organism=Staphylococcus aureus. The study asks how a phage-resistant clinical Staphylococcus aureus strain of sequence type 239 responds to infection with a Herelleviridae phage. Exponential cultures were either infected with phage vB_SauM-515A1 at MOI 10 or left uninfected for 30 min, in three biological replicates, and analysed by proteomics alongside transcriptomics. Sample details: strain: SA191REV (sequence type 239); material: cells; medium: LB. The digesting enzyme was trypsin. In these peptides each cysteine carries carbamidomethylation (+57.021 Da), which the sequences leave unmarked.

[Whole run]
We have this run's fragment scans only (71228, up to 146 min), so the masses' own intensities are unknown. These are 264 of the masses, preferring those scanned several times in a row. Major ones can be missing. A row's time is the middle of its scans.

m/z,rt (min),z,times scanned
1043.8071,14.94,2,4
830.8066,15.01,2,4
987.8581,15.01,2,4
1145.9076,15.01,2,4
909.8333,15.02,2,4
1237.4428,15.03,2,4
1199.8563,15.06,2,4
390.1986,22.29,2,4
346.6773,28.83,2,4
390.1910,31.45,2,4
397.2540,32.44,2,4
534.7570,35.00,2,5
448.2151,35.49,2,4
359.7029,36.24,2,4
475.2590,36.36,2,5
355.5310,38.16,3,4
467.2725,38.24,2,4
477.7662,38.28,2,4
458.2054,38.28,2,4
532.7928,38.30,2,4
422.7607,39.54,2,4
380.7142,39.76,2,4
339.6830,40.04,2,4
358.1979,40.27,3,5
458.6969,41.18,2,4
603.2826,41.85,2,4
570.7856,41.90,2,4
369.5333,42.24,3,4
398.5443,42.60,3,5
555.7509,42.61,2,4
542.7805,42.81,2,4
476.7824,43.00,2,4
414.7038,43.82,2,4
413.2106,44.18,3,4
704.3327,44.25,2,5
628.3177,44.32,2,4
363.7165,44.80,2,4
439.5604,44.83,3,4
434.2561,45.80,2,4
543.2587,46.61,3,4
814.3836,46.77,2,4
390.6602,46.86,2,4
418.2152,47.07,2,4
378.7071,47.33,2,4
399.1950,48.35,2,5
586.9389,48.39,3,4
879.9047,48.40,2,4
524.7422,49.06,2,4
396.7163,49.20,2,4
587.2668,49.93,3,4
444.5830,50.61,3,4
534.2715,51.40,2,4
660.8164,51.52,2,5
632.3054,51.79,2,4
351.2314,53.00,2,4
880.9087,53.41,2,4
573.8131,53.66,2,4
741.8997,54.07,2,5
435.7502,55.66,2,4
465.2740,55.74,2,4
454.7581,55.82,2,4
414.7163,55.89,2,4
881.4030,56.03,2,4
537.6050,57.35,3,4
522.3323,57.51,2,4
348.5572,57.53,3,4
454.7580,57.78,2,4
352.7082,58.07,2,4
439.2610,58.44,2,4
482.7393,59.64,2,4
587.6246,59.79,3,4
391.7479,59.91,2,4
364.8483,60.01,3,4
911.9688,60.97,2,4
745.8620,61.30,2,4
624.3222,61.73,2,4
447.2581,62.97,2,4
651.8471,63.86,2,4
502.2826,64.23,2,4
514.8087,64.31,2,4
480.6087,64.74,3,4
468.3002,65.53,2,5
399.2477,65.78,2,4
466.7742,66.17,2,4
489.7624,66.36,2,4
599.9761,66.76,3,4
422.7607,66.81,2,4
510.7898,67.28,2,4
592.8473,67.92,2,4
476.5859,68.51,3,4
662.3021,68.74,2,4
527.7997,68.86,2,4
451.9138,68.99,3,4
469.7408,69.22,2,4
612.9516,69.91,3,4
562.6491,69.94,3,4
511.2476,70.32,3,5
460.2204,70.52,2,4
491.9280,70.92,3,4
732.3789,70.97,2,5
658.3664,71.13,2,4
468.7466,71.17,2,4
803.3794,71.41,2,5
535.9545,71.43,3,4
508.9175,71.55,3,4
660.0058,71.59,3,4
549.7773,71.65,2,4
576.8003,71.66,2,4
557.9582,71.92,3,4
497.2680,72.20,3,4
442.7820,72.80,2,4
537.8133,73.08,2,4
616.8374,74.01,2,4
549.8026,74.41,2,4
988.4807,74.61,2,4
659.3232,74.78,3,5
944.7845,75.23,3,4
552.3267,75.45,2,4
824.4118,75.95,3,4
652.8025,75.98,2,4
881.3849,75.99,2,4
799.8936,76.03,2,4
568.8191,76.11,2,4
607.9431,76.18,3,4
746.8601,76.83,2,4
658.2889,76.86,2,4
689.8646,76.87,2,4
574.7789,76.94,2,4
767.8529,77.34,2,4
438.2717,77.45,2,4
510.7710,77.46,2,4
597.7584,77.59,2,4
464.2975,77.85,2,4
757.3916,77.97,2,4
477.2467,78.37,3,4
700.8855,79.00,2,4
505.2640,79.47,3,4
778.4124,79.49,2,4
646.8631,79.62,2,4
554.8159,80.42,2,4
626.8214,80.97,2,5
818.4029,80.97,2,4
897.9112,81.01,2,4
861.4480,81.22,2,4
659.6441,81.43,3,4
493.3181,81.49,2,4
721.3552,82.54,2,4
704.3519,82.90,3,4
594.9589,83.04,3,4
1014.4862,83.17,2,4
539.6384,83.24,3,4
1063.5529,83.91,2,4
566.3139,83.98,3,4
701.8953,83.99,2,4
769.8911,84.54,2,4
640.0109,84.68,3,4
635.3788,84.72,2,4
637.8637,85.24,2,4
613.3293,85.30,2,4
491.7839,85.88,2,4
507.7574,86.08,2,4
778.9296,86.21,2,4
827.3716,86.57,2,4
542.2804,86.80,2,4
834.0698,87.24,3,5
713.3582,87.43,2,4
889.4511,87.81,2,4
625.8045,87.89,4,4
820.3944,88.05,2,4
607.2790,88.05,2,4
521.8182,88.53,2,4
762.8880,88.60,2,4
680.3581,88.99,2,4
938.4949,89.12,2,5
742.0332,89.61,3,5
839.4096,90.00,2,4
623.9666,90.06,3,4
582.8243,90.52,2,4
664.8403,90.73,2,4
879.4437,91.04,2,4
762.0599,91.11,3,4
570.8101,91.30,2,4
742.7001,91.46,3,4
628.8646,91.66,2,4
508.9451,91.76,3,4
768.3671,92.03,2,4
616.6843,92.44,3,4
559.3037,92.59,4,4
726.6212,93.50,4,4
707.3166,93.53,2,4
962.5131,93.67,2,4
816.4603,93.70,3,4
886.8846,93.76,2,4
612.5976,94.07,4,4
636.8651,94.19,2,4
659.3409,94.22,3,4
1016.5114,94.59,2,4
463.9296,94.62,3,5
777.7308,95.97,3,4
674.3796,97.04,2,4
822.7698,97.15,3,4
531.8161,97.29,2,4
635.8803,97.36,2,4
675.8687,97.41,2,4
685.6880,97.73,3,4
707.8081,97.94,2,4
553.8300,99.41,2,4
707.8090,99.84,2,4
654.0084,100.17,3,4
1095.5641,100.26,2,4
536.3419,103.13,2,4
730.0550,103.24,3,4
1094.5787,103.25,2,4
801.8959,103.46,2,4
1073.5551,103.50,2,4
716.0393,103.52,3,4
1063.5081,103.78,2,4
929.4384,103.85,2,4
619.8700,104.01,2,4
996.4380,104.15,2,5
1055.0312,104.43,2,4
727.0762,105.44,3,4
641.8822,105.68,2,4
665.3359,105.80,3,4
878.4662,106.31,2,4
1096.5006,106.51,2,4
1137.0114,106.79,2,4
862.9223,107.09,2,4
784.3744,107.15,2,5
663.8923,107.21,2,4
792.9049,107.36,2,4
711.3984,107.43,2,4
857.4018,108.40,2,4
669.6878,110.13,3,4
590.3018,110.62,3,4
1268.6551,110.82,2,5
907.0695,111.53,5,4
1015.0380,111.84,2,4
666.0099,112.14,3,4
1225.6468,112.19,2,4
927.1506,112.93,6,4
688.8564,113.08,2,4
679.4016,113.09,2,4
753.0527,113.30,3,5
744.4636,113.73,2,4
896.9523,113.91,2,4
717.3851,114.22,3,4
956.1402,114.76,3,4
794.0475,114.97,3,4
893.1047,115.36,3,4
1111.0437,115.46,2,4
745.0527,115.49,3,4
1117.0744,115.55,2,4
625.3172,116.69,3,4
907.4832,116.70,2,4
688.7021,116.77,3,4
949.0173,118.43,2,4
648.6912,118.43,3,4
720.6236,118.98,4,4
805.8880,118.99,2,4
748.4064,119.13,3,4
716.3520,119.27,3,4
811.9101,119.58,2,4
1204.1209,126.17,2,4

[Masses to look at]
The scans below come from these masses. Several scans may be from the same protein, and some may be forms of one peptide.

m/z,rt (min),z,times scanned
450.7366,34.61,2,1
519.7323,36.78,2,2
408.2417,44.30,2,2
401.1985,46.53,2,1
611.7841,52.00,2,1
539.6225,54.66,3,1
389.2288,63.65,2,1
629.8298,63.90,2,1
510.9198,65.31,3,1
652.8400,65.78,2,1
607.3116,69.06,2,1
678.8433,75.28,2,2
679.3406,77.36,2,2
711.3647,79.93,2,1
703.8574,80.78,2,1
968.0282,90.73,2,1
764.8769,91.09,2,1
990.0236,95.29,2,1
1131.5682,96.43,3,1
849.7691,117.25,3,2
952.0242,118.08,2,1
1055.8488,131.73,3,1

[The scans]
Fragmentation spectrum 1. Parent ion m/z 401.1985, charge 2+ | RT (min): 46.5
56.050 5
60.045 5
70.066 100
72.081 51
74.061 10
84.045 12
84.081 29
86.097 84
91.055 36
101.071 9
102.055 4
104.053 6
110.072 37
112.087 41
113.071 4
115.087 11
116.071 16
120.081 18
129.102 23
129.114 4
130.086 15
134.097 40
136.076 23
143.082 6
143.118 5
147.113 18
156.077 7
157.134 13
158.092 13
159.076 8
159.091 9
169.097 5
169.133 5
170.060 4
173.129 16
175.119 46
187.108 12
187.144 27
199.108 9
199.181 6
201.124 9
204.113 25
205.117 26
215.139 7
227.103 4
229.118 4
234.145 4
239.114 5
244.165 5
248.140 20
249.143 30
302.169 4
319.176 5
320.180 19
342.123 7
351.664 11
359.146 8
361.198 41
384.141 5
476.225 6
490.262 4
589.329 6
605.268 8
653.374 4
Fragment ions: no assignments
Peptide call: no reliable match

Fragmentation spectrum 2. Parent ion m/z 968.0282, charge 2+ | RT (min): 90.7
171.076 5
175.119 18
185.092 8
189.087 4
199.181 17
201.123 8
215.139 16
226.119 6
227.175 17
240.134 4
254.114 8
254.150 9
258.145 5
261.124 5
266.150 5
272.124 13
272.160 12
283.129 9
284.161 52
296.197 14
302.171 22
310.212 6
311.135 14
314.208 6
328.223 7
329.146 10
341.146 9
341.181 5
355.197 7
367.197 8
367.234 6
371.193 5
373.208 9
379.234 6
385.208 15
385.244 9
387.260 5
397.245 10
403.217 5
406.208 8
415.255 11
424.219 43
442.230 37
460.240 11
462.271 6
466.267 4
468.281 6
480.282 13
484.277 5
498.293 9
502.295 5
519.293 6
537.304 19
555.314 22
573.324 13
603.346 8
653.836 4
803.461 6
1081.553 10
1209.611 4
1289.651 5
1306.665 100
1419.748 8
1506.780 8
Fragment ions: y1 +R (175.119) | y4 +LVD (502.295) | y5 +T (603.346) | y7 +TV (803.461) | y9 +DY (1081.553) | y10 +Q (1209.611) | y11 +P (1306.665) | y11++ (653.836) | y12 +L (1419.748) | y13 +S (1506.780) | b2 +IL (227.175) | b3 +T (328.223) | b3-H2O (310.212) | b5-H2O (498.293) | a2 (199.181) | internal-TSL-H2O (284.161) | internal-VTL-H2O (296.197) | internal-TSL (302.171) | internal-VTL (314.208) | internal-PQD (341.146) | internal-LTTS (403.217) | internal-TVTL (415.255)
Peptide call: ILTTSLPQDYTVTLVDR
How sure: 99%
From: Type II NADH:quinone oxidoreductase (yutJ, W8TN11)

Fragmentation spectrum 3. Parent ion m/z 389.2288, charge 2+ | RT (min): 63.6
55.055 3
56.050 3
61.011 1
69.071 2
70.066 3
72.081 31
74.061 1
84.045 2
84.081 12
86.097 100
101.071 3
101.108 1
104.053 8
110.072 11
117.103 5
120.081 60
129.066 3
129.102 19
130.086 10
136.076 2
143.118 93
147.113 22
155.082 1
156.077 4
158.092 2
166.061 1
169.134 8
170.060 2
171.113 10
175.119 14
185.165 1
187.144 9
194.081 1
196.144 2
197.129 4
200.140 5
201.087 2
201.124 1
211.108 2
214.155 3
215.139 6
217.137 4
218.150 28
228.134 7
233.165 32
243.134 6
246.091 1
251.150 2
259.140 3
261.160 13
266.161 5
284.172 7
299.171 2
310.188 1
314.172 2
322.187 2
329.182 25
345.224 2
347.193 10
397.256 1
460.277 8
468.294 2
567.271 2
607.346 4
Fragment ions: no assignments
Peptide call: no reliable match

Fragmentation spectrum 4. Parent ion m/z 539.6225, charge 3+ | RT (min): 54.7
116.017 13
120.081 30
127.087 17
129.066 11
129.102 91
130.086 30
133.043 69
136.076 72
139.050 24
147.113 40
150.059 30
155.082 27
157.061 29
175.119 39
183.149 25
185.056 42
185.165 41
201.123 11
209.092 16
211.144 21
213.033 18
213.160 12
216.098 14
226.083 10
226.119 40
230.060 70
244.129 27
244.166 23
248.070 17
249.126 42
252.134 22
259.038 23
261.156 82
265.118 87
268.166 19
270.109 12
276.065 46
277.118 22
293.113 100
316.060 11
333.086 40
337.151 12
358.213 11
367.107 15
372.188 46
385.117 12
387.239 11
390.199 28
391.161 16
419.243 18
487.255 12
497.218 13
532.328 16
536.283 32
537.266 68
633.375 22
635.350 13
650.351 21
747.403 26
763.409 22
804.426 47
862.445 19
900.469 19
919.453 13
Fragment ions: y1 +R (175.119) | y4 +PTY (536.283) | y5 +V (635.350) | y6 +Q (763.409) | y7 +H (900.469) | b2 +VI (213.160) | a2 (185.165) | imm Y (136.076)
Peptide call: VIVNQYHQVPTYR
How sure: 90%
From: Type II NADH:quinone oxidoreductase (yutJ, W8TN11)

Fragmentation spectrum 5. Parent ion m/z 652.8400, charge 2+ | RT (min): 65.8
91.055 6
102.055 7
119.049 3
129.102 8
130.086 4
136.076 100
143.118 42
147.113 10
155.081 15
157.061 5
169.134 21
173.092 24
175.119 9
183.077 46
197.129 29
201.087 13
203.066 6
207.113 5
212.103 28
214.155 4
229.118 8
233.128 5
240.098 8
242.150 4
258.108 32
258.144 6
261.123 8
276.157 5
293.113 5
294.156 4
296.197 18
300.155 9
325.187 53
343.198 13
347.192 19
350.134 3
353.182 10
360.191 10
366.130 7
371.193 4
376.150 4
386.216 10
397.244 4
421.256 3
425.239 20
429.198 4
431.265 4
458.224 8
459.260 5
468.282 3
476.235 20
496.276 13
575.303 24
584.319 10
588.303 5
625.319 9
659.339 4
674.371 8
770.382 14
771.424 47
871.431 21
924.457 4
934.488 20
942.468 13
Fragment ions: y1 +K (147.113) | y2 +E (276.157) | y3 +A (347.192) | y4 +E (476.235) | y5 +V (575.303) | y6 +V (674.371) | y7 +P (771.424) | y7++ (386.216) | y8 +Y (934.488) | b2 +EA (201.087) | b3 +G (258.108) | b4 +I (371.193) | y1-H2O (129.102) | y1-NH3 (130.086) | y2-H2O (258.144) | y4-H2O (458.224) | b2-H2O (183.077) | b3-H2O (240.098) | b4-H2O (353.182) | a1 (102.055) | a2 (173.092) | a4 (343.198) | internal-PV-CO (169.134) | internal-PV (197.129) | internal-VE (229.118) | internal-YP-CO (233.128) | internal-AGI (242.150) | internal-YP (261.123) | internal-PVV (296.197) | internal-VEA (300.155) | internal-YPV (360.191) | internal-PVVE (425.239) | internal-VEAE (429.198) | internal-YPVV (459.260) | internal-PVVEA (496.276) | internal-PVVEAE (625.319) | imm Y (136.076)
Peptide call: EAGIYPVVEAEK
How sure: 99%
From: Transcription termination/antitermination protein NusA (nusA, A0A0H3JRC8)

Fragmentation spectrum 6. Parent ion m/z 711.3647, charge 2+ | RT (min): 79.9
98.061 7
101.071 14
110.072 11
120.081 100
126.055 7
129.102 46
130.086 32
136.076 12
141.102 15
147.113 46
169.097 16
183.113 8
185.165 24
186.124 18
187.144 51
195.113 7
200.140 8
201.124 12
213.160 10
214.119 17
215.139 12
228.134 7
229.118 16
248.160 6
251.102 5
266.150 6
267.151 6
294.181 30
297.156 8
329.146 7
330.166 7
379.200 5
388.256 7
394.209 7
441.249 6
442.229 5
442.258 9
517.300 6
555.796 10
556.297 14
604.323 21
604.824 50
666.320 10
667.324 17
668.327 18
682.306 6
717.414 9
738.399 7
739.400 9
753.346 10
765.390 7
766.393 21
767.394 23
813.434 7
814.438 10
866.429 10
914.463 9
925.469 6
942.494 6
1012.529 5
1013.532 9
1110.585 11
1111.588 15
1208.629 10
Fragment ions: y1 +K (147.113) | y2 +T (248.160) | y3 +M (379.200) | y6 +TSD (682.306) | y7 +A (753.346) | y8 +I (866.429) | b2 +LD (229.118) | b5 +VN[+0.9840]I (556.297) | y1-H2O (129.102) | y1-NH3 (130.086) | a2 (201.124)
Peptide call: LDVN[+0.9840]IIATSDMTK
How sure: 90%
From: Glycerol-3-phosphate dehydrogenase [NAD(P)+] (gpsA, P64190)

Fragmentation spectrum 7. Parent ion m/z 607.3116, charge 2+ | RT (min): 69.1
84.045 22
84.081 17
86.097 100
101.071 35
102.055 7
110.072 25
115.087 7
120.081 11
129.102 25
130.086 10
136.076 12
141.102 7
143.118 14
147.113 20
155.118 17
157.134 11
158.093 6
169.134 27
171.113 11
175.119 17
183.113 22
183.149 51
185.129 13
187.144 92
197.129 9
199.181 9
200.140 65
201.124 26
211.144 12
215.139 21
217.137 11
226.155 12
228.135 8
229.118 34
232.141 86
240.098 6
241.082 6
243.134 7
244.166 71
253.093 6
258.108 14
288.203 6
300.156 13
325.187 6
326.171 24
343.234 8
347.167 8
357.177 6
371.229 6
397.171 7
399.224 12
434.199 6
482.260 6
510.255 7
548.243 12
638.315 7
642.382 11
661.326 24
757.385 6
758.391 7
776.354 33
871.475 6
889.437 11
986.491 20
Fragment ions: y1 +R (175.119) | y2 +G (232.141) | y3 +N[+0.9840] (347.167) | y4 +S (434.199) | y5 +N (548.243) | y6 +I (661.326) | y7 +D (776.354) | y8 +I (889.437) | y9 +P (986.491) | b2 +NL (228.135) | b3 +P (325.187) | y1-NH3 (158.093) | a2 (200.140) | internal-PID (326.171) | imm L/I (86.097)
Peptide call: NLPIDINSN[+0.9840]GR
How sure: 99%
From: Type II NADH:quinone oxidoreductase (yutJ, W8TN11)

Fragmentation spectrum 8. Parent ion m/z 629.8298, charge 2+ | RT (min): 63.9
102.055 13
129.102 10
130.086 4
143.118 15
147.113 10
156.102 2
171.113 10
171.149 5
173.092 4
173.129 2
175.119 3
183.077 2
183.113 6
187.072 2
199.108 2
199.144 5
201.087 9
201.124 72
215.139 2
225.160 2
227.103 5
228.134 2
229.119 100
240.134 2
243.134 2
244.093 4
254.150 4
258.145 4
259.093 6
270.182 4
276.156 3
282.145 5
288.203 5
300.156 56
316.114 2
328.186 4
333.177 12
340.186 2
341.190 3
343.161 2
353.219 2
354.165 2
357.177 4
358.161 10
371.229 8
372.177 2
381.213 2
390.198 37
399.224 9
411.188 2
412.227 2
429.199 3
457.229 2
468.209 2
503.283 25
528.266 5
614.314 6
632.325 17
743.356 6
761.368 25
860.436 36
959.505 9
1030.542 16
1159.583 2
Fragment ions: y1 +K (147.113) | y2 +E (276.156) | y3 +G (333.177) | y4 +G (390.198) | y5 +L (503.283) | y6 +E (632.325) | y7 +E (761.368) | y8 +V (860.436) | y9 +V (959.505) | y10 +A (1030.542) | y11 +E (1159.583) | b2 +VE (229.119) | b3 +A (300.156) | b4 +V (399.224) | y1-H2O (129.102) | y1-NH3 (130.086) | y2-H2O (258.145) | y6-H2O (614.314) | y7-H2O (743.356) | b3-H2O (282.145) | b4-H2O (381.213) | a2 (201.124) | a4 (371.229) | internal-AV-CO (143.118) | internal-AV (171.113) | internal-VV-CO (171.149) | internal-EA-CO (173.092) | internal-EA-H2O (183.077) | internal-GE (187.072) | internal-VV (199.144) | internal-EA (201.087) | internal-EL-CO (215.139) | internal-LGG (228.134) | internal-EL (243.134) | internal-GGE (244.093) | internal-EE (259.093) | internal-AVV (270.182) | internal-VVE (328.186) | internal-EEL-H2O (354.165) | internal-ELGG (357.177) | internal-VEE (358.161) | internal-EEL (372.177) | internal-EELG (429.199) | internal-VVEE (457.229) | imm E (102.055)
Peptide call: VEAVVEELGGEK
How sure: 99%
From: Transcription termination/antitermination protein NusA (nusA, A0A0H3JRC8)

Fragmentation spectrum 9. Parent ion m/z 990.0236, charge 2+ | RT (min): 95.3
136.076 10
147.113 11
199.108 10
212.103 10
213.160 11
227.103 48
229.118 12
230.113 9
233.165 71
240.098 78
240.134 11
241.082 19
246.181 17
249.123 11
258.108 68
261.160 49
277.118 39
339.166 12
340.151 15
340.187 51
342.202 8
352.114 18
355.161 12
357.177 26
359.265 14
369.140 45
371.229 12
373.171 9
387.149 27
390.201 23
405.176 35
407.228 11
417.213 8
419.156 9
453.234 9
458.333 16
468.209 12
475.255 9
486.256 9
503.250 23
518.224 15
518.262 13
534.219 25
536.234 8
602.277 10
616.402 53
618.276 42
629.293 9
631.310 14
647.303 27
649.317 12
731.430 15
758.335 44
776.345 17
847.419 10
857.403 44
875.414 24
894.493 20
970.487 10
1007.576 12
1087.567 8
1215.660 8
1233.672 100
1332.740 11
Fragment ions: y1 +K (147.113) | y2 +V (246.181) | y3 +I (359.265) | y4 +V (458.333) | y6 +GT (616.402) | y7 +D (731.430) | y8 +Y (894.493) | y9 +I (1007.576) | y11 +PE (1233.672) | y12 +V (1332.740) | b2 +LF (261.160) | b3 +E (390.201) | b4 +Q (518.262) | b5 +E (647.303) | y11-H2O (1215.660) | b5-H2O (629.293) | a2 (233.165) | internal-QEV-H2O (339.166) | internal-PEI (340.187) | internal-QEV (357.177) | internal-EQE-H2O (369.140) | internal-GTVI (371.229) | internal-DGTV (373.171) | internal-EQE (387.149) | internal-FEQ (405.176) | internal-PEIY (503.250) | internal-FEQE (534.219) | internal-PEIYD (618.276) | imm Y (136.076)
Peptide call: LFEQEVPEIYDGTVIVK
How sure: 99%
From: Transcription termination/antitermination protein NusA (nusA, A0A0H3JRC8)

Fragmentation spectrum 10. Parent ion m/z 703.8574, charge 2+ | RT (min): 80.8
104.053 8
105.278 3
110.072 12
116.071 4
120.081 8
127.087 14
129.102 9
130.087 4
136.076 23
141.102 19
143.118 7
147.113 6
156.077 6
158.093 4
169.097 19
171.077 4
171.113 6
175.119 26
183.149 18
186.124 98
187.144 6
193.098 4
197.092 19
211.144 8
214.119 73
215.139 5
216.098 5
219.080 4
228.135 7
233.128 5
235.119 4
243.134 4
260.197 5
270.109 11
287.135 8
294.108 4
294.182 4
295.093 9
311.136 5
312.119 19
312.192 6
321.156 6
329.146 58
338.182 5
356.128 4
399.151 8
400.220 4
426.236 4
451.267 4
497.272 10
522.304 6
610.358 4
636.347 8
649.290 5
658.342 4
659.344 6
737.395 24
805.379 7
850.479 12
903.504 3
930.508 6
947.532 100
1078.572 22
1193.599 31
Fragment ions: y1 +R (175.119) | y2 +Y (338.182) | y3 +L (451.267) | y4 +A (522.304) | y5 +N (636.347) | y6 +T (737.395) | y7 +I (850.479) | y8 +P (947.532) | y9 +M (1078.572) | y10 +D (1193.599) | b2 +NV (214.119) | b3 +D (329.146) | y1-NH3 (158.093) | y2-NH3 (321.156) | y8-NH3 (930.508) | b2-NH3 (197.092) | b3-H2O (311.136) | b3-NH3 (312.119) | a2 (186.124) | internal-PI-CO (183.149) | internal-IT-CO (187.144) | internal-PI (211.144) | internal-IT (215.139) | internal-TN (216.098) | internal-TNA (287.135) | internal-PIT-H2O (294.182) | internal-PIT (312.192) | internal-ITNA (400.220) | internal-PITN (426.236) | internal-PITNA (497.272) | internal-PITNAL (610.358) | imm M (104.053) | imm Y (136.076)
Peptide call: NVDMPITNALYR
How sure: 99%
From: Glycerol-3-phosphate dehydrogenase [NAD(P)+] (gpsA, P64190)

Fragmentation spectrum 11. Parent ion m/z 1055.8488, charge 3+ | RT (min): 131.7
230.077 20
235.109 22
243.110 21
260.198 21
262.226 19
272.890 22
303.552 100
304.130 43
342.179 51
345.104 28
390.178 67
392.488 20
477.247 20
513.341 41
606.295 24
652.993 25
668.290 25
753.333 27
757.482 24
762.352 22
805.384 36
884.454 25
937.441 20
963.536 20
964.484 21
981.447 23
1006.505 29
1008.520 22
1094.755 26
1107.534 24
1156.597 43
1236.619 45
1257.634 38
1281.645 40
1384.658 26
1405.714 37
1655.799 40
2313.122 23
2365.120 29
Fragment ions: no assignments
Peptide call: unidentified

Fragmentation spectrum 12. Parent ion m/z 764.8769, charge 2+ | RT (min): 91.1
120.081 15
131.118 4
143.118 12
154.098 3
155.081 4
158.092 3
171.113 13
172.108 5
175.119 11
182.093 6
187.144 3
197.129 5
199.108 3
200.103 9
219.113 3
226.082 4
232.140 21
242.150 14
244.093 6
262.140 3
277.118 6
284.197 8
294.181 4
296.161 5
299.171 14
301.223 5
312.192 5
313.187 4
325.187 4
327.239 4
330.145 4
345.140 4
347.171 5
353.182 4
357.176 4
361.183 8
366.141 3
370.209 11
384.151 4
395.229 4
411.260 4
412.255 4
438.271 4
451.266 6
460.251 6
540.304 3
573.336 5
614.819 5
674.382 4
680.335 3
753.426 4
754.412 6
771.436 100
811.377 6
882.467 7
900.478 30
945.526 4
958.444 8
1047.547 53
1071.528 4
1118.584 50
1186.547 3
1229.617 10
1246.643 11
Fragment ions: y1 +R (175.119) | y3 +YL (451.266) | y5 +ND (680.335) | y6 +M (811.377) | y7 +F (958.444) | y8 +L (1071.528) | y9 +D (1186.547) | y1-NH3 (158.092) | b2-H2O (197.129) | b3-H2O (325.187) | a2 (187.144) | imm F (120.081)
Peptide call: LTQDLFMNDYLR
How sure: 90%
From: Glycerol-3-phosphate dehydrogenase [NAD(P)+] (gpsA, P64190)
Probable co-eluting peptide: LGIQAFEPTLVEGR [z=2] - b2 (171.113) | y2 (232.140) | b3 (284.197) | y3 (361.183) | b4 (412.255) | y4 (460.251) | y5 (573.336) | y6 (674.382) | y7 (771.436) | y8 (900.478) | y9 (1047.547) | y10 (1118.584) | y11 (1246.643)

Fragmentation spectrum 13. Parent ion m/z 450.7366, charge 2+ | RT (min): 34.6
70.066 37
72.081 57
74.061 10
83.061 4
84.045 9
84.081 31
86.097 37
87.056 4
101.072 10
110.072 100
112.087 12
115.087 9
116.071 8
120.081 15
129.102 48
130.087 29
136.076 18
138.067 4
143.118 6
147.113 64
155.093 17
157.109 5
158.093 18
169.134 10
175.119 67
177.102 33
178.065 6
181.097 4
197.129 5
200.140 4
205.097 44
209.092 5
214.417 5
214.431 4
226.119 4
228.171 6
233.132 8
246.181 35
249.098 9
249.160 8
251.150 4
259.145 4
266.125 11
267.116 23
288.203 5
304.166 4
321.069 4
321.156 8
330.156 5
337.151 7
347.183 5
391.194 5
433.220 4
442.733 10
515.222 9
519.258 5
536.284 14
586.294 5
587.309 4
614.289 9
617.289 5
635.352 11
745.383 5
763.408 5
Compared with scan 4, the neutral mass is about 716.39 Da lighter. Shared peaks include that scan's y1, y4, y5 and y6.
Fragment ions: y1 +R (175.119) | y4 +PTY (536.284) | y5 +V (635.352) | y6 +Q (763.408) | b2 +HQ (266.125) | y1-H2O (157.109) | y1-NH3 (158.093) | y2-NH3 (321.156) | y4-NH3 (519.258) | b2-NH3 (249.098) | b3-H2O (347.183) | imm P (70.066) | imm V (72.081) | imm T (74.061) | imm Q-NH3 (84.045) | imm Q (101.072) | imm H (110.072) | imm R-NH3 (112.087) | imm Y (136.076)
Peptide call: HQVPTYR
How sure: 95%
From: Type II NADH:quinone oxidoreductase (yutJ, W8TN11)

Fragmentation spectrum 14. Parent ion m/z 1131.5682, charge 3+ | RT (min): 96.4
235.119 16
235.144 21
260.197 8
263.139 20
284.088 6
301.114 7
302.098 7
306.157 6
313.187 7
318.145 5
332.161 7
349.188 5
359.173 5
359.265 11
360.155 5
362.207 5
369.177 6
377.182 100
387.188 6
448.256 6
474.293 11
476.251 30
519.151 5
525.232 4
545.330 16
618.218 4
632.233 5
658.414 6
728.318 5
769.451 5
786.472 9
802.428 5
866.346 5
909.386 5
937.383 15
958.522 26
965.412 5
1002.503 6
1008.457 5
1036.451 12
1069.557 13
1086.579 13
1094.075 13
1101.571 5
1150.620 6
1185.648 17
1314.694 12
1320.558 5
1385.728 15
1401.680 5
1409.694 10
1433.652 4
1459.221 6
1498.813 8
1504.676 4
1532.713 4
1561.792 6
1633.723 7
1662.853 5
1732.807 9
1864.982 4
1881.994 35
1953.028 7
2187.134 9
Fragment ions: y2 +LK (260.197) | y3 +V (359.265) | y4 +D (474.293) | y5 +A (545.330) | y6 +I (658.414) | y7 +Q (786.472) | y9 +GD (958.522) | y10 +Q (1086.579) | y11 +V (1185.648) | y12 +E (1314.694) | y13 +A (1385.728) | y14 +L (1498.813) | y18 (1881.994) | y19 +A (1953.028) | y21 +PH (2187.134) | y21++ (1094.075) | y22++ +L (1150.620) | y27++ (1409.694) | y28++ +V (1459.221) | b3 +NVY (377.182) | b4 +V (476.251) | y7-NH3 (769.451) | y10-NH3 (1069.557) | y18-NH3 (1864.982) | b3-H2O (359.173) | b3-NH3 (360.155) | a3 (349.188) | a4 (448.256) | internal-PH (235.119) | internal-VY-CO (235.144) | internal-VY (263.139) | internal-QGD (301.114) | internal-PHA (306.157) | internal-AQL (313.187) | internal-VYV (362.207)
Peptide call: NVYVVGDCADLPHAPSAQLAEVQGDQIADVLK
How sure: 99%
From: Type II NADH:quinone oxidoreductase (yutJ, W8TN11)

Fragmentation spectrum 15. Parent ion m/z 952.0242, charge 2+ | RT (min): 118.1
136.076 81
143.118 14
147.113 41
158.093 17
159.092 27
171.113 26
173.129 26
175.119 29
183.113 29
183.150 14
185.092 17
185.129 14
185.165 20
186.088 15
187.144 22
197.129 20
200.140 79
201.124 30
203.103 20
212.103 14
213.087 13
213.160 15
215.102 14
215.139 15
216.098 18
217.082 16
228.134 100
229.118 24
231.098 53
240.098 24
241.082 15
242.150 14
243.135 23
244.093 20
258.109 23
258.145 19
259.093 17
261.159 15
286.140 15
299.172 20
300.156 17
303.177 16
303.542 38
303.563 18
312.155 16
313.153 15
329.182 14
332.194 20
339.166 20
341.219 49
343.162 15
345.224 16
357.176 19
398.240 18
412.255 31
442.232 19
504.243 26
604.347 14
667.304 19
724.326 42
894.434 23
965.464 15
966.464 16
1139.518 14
Fragment ions: y1 +K (147.113) | y3 +NA (332.194) | y5 +GD (504.243) | y6 +Y (667.304) | y7 +G (724.326) | y9 +GI (894.434) | y10 +A (965.464) | b2 +NI (228.134) | b3 +I (341.219) | b4 +A (412.255) | y2-NH3 (201.124) | a2 (200.140) | internal-ASG (216.098) | internal-AVA (242.150) | internal-VAS (258.145) | internal-AGIG (299.172) | internal-AVAS (329.182) | imm Y (136.076) | y10 isotope (966.464)
Peptide call: NIIAVASGIVAGIGYGDNAK
How sure: 90%
From: Glycerol-3-phosphate dehydrogenase [NAD(P)+] (gpsA, P64190)

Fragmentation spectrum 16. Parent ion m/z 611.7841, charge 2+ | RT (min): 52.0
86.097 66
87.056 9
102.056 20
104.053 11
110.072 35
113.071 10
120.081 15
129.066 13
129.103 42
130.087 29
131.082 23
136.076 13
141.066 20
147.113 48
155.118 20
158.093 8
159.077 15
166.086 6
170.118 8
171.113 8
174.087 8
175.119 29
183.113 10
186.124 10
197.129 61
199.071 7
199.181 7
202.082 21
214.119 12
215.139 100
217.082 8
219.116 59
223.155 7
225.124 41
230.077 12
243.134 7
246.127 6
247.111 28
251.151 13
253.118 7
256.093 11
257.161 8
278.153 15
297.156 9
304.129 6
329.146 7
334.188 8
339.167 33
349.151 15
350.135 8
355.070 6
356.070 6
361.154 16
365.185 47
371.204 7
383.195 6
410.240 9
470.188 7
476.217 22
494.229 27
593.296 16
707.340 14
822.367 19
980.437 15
Fragment ions: y1 +K (147.113) | y2 +M (278.153) | y3 +S (365.185) | y4 +E (494.229) | y5 +V (593.296) | y6 +N (707.340) | y7 +D (822.367) | y9 +GT (980.437) | b2 +EL (243.134) | y1-H2O (129.103) | y1-NH3 (130.087) | y4-H2O (476.217) | b2-H2O (225.124) | b4-H2O (383.195) | a1 (102.056) | a2 (215.139) | internal-GT-CO (131.082) | internal-GT-H2O (141.066) | internal-GT (159.077) | internal-LG (171.113) | internal-NV-CO (186.124) | internal-TD-H2O (199.071) | internal-DN-CO (202.082) | internal-NV (214.119) | internal-TD (217.082) | internal-DN (230.077) | internal-DNV (329.146) | imm L/I (86.097) | imm N (87.056) | imm M (104.053)
Peptide call: ELGTDNVESMK
How sure: 99%
From: Na(+)/H(+) antiporter subunit C1 (mnhC1, P60682)

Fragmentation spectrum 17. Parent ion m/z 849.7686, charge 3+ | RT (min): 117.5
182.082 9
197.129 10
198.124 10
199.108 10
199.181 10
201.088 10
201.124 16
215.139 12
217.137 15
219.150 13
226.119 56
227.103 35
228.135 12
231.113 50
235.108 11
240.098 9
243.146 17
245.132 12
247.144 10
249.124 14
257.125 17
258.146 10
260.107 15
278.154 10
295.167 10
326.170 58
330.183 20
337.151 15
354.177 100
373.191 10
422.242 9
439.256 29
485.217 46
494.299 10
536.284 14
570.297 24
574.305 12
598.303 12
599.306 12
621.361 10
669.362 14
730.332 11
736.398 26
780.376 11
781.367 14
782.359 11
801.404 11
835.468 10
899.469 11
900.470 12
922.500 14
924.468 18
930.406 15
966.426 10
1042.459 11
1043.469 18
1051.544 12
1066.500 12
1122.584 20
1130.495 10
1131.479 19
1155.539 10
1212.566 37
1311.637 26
Fragment ions: no assignments
Peptide call: unknown

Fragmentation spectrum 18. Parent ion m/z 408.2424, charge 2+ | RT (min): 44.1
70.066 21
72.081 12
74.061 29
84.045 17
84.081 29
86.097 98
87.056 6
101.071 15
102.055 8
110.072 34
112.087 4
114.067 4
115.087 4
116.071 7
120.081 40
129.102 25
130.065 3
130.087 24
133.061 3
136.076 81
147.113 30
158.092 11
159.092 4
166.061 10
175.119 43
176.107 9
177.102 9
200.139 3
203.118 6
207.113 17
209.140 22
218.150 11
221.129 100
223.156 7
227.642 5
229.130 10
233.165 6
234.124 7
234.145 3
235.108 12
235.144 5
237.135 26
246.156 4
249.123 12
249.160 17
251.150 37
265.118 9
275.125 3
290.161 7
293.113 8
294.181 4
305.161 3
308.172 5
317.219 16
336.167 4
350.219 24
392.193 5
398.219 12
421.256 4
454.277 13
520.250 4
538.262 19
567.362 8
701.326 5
Fragment ions: y1 +K (147.113) | y2 +A (218.150) | y3 +V (317.219) | y4 +H (454.277) | y4++ (227.642) | y5 +I (567.362) | b2 +TF (249.123) | y1-H2O (129.102) | y1-NH3 (130.087) | y2-H2O (200.139) | a1 (74.061) | a2 (221.129) | internal-HV-CO (209.140) | internal-IH-CO (223.156) | internal-HV (237.135) | internal-IH (251.150) | internal-HVA (308.172) | internal-IHV (350.219) | internal-FIH (398.219) | internal-IHVA (421.256) | imm V (72.081) | imm K-NH3 (84.081) | imm L/I (86.097) | imm H (110.072) | imm F (120.081)
Peptide call: TFIHVAK
How sure: 99%
From: Glycerol-3-phosphate dehydrogenase [NAD(P)+] (gpsA, P64190)

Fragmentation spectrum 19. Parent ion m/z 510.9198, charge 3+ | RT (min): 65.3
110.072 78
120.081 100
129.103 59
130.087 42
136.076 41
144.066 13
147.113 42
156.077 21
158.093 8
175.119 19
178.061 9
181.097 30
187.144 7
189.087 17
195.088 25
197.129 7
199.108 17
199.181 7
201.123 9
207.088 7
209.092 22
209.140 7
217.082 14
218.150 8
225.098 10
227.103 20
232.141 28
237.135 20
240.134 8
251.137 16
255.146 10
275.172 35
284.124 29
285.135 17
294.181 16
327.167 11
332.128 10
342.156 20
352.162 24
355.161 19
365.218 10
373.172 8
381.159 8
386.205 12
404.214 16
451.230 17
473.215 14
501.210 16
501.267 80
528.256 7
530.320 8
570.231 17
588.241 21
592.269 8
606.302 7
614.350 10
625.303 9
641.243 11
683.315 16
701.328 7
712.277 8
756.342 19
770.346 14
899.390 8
Fragment ions: y1 +K (147.113) | y2 +A (218.150) | y3 +G (275.172) | y4 +E (404.214) | y5 +P (501.267) | y5++ (251.137) | y6 +L (614.350) | b2 +DT (217.082) | b4 +FH (501.210) | b5 +S (588.241) | b6 +I (701.328) | y1-H2O (129.103) | y1-NH3 (130.087) | y2-NH3 (201.123) | y4-H2O (386.205) | b5-H2O (570.231) | b6-H2O (683.315) | b7-H2O (770.346) | b8-H2O (899.390) | a2 (189.087) | a4 (473.215) | internal-PE-CO (199.108) | internal-HS-H2O (207.088) | internal-PE-H2O (209.092) | internal-HS (225.098) | internal-PE (227.103) | internal-PEG (284.124) | internal-FH (285.135) | internal-PEGA (355.161) | imm H (110.072) | imm F (120.081)
Peptide call: DTFHSISELPEGAK
How sure: 99%
From: Type II NADH:quinone oxidoreductase (yutJ, W8TN11)

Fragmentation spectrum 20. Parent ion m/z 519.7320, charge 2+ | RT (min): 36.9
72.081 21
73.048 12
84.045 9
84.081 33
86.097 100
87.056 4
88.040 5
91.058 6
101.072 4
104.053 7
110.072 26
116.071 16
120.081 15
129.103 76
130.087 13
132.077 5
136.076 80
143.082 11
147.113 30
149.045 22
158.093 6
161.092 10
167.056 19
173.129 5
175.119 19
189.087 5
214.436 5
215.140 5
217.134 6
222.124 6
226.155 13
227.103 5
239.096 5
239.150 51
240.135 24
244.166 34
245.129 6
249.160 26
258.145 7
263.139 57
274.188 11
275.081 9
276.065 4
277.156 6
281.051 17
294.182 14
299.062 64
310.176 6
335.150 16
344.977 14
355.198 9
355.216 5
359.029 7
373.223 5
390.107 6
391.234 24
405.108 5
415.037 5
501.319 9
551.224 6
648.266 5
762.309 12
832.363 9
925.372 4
Fragment ions: y1 +K (147.113) | y2 +P (244.166) | y5 +CDE (648.266) | y6 +N (762.309) | y7 +Y (925.372) | b2 +IY (277.156) | b4 +NC (551.224) | y1-H2O (129.103) | y1-NH3 (130.087) | y2-H2O (226.155) | y3-H2O (355.198) | a2 (249.160) | internal-NCD (390.107) | internal-CDE (405.108) | imm E-H2O (84.045) | imm K-NH3 (84.081) | imm L/I (86.097) | imm N (87.056) | imm D (88.040) | imm Y (136.076)
Peptide call: IYNCDEPK
How sure: 99%
From: Type II NADH:quinone oxidoreductase (yutJ, W8TN11)

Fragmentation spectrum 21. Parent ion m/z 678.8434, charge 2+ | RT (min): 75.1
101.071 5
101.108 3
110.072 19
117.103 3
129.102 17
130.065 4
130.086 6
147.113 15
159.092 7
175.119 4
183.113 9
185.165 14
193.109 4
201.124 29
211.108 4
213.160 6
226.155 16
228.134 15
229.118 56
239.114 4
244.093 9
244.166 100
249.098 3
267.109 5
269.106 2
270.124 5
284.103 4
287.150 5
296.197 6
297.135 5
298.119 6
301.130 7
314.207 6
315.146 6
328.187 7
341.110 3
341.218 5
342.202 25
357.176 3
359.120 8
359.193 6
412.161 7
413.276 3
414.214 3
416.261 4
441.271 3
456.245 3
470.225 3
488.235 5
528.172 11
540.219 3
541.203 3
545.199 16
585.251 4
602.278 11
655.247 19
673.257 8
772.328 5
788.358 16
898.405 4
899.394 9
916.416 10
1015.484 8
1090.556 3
Fragment ions: y1 +K (147.113) | y2 +P (244.166) | y3 +D (359.193) | y4 +E (488.235) | y5 +N (602.278) | y6 +W (788.358) | y7 +Q (916.416) | y8 +V (1015.484) | b2 +ID (229.118) | b3 +I (342.202) | b4 +V (441.271) | y1-H2O (129.102) | y1-NH3 (130.086) | y2-H2O (226.155) | y4-H2O (470.225) | y5-NH3 (585.251) | y7-H2O (898.405) | y7-NH3 (899.394) | b2-H2O (211.108) | a2 (201.124) | a3 (314.207) | a4 (413.276) | internal-IV-CO (185.165) | internal-IV (213.160) | internal-VQ (228.134) | internal-NE (244.093) | internal-QW-CO (287.150) | internal-WN (301.130) | internal-QW (315.146) | internal-DIV (328.187) | internal-NED-H2O (341.110) | internal-IVQ (341.218) | internal-NED (359.120) | internal-VQW (414.214) | internal-DIVQ (456.245) | internal-WNED (545.199) | imm Q (101.071) | imm K (101.108) | imm W (159.092)
Peptide call: IDIVQWNEDPK
How sure: 99%
From: Transcription termination/antitermination protein NusA (nusA, A0A0H3JRC8)

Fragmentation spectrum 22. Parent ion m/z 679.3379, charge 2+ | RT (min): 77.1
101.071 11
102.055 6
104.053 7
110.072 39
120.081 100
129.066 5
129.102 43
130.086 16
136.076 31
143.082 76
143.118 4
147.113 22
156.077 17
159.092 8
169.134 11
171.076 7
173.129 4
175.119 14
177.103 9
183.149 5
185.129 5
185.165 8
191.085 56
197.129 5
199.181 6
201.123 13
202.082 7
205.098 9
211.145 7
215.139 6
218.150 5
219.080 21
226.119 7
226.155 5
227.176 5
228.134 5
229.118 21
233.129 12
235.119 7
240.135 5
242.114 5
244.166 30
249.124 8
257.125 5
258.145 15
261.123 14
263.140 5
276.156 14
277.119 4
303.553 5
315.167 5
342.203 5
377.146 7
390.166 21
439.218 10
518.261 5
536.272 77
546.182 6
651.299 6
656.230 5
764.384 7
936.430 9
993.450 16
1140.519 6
Fragment ions: y1 +K (147.113) | y2 +P (244.166) | b2 +ID (229.118) | b3 +I (342.203) | y1-H2O (129.102) | y1-NH3 (130.086) | y2-H2O (226.155) | a2 (201.123) | imm Q (101.071) | imm E (102.055) | imm W (159.092)
Peptide call: IDIVQWDEDPK
How sure: 40%
From: Transcription termination/antitermination protein NusA (nusA, A0A0H3JRC8) (or a close relative), if the peptide is right

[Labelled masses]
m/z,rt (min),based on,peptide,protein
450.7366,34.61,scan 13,HQVPTYR,yutJ
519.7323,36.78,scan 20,IYNCDEPK,yutJ
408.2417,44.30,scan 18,TFIHVAK,gpsA
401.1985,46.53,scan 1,unassigned,-
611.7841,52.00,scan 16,ELGTDNVESMK,mnhC1
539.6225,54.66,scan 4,VIVNQYHQVPTYR,yutJ
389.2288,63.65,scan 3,unassigned,-
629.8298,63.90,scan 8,VEAVVEELGGEK,nusA
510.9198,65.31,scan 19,DTFHSISELPEGAK,yutJ
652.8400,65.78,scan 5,EAGIYPVVEAEK,nusA
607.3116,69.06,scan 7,NLPIDINSN[+0.9840]GR,yutJ
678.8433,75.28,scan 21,IDIVQWNEDPK,nusA
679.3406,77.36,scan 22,IDIVQWDEDPK (only a guess),"nusA (or a close relative), if the peptide is right"
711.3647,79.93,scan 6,LDVN[+0.9840]IIATSDMTK,gpsA
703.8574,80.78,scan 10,NVDMPITNALYR,gpsA
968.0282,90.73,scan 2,ILTTSLPQDYTVTLVDR,yutJ
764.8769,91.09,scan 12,LTQDLFMNDYLR,gpsA
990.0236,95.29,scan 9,LFEQEVPEIYDGTVIVK,nusA
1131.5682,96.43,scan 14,NVYVVGDCADLPHAPSAQLAEVQGDQIADVLK,yutJ
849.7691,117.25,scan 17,unassigned,-
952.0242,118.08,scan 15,NIIAVASGIVAGIGYGDNAK,gpsA
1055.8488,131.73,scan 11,unassigned,-

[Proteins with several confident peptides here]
- Scans 2, 4, 7, 13, 14, 19 and 20: 7 peptides of Type II NADH:quinone oxidoreductase (yutJ, W8TN11). These scans cover residues 20-36, 129-142, 214-221 and 240-295 of its 354 residues.
- Scans 5, 8, 9 and 21: 4 peptides of Transcription termination/antitermination protein NusA (nusA, A0A0H3JRC8). These scans cover residues 208-224, 259-281 and 346-357 of its 391 residues. Scan 22 may belong here too.
- Scans 6, 10, 12, 15 and 18: 5 peptides of Glycerol-3-phosphate dehydrogenase [NAD(P)+] (gpsA, P64190). These scans cover residues 55-67, 100-106, 164-175, 193-212 and 298-309 of its 332 residues.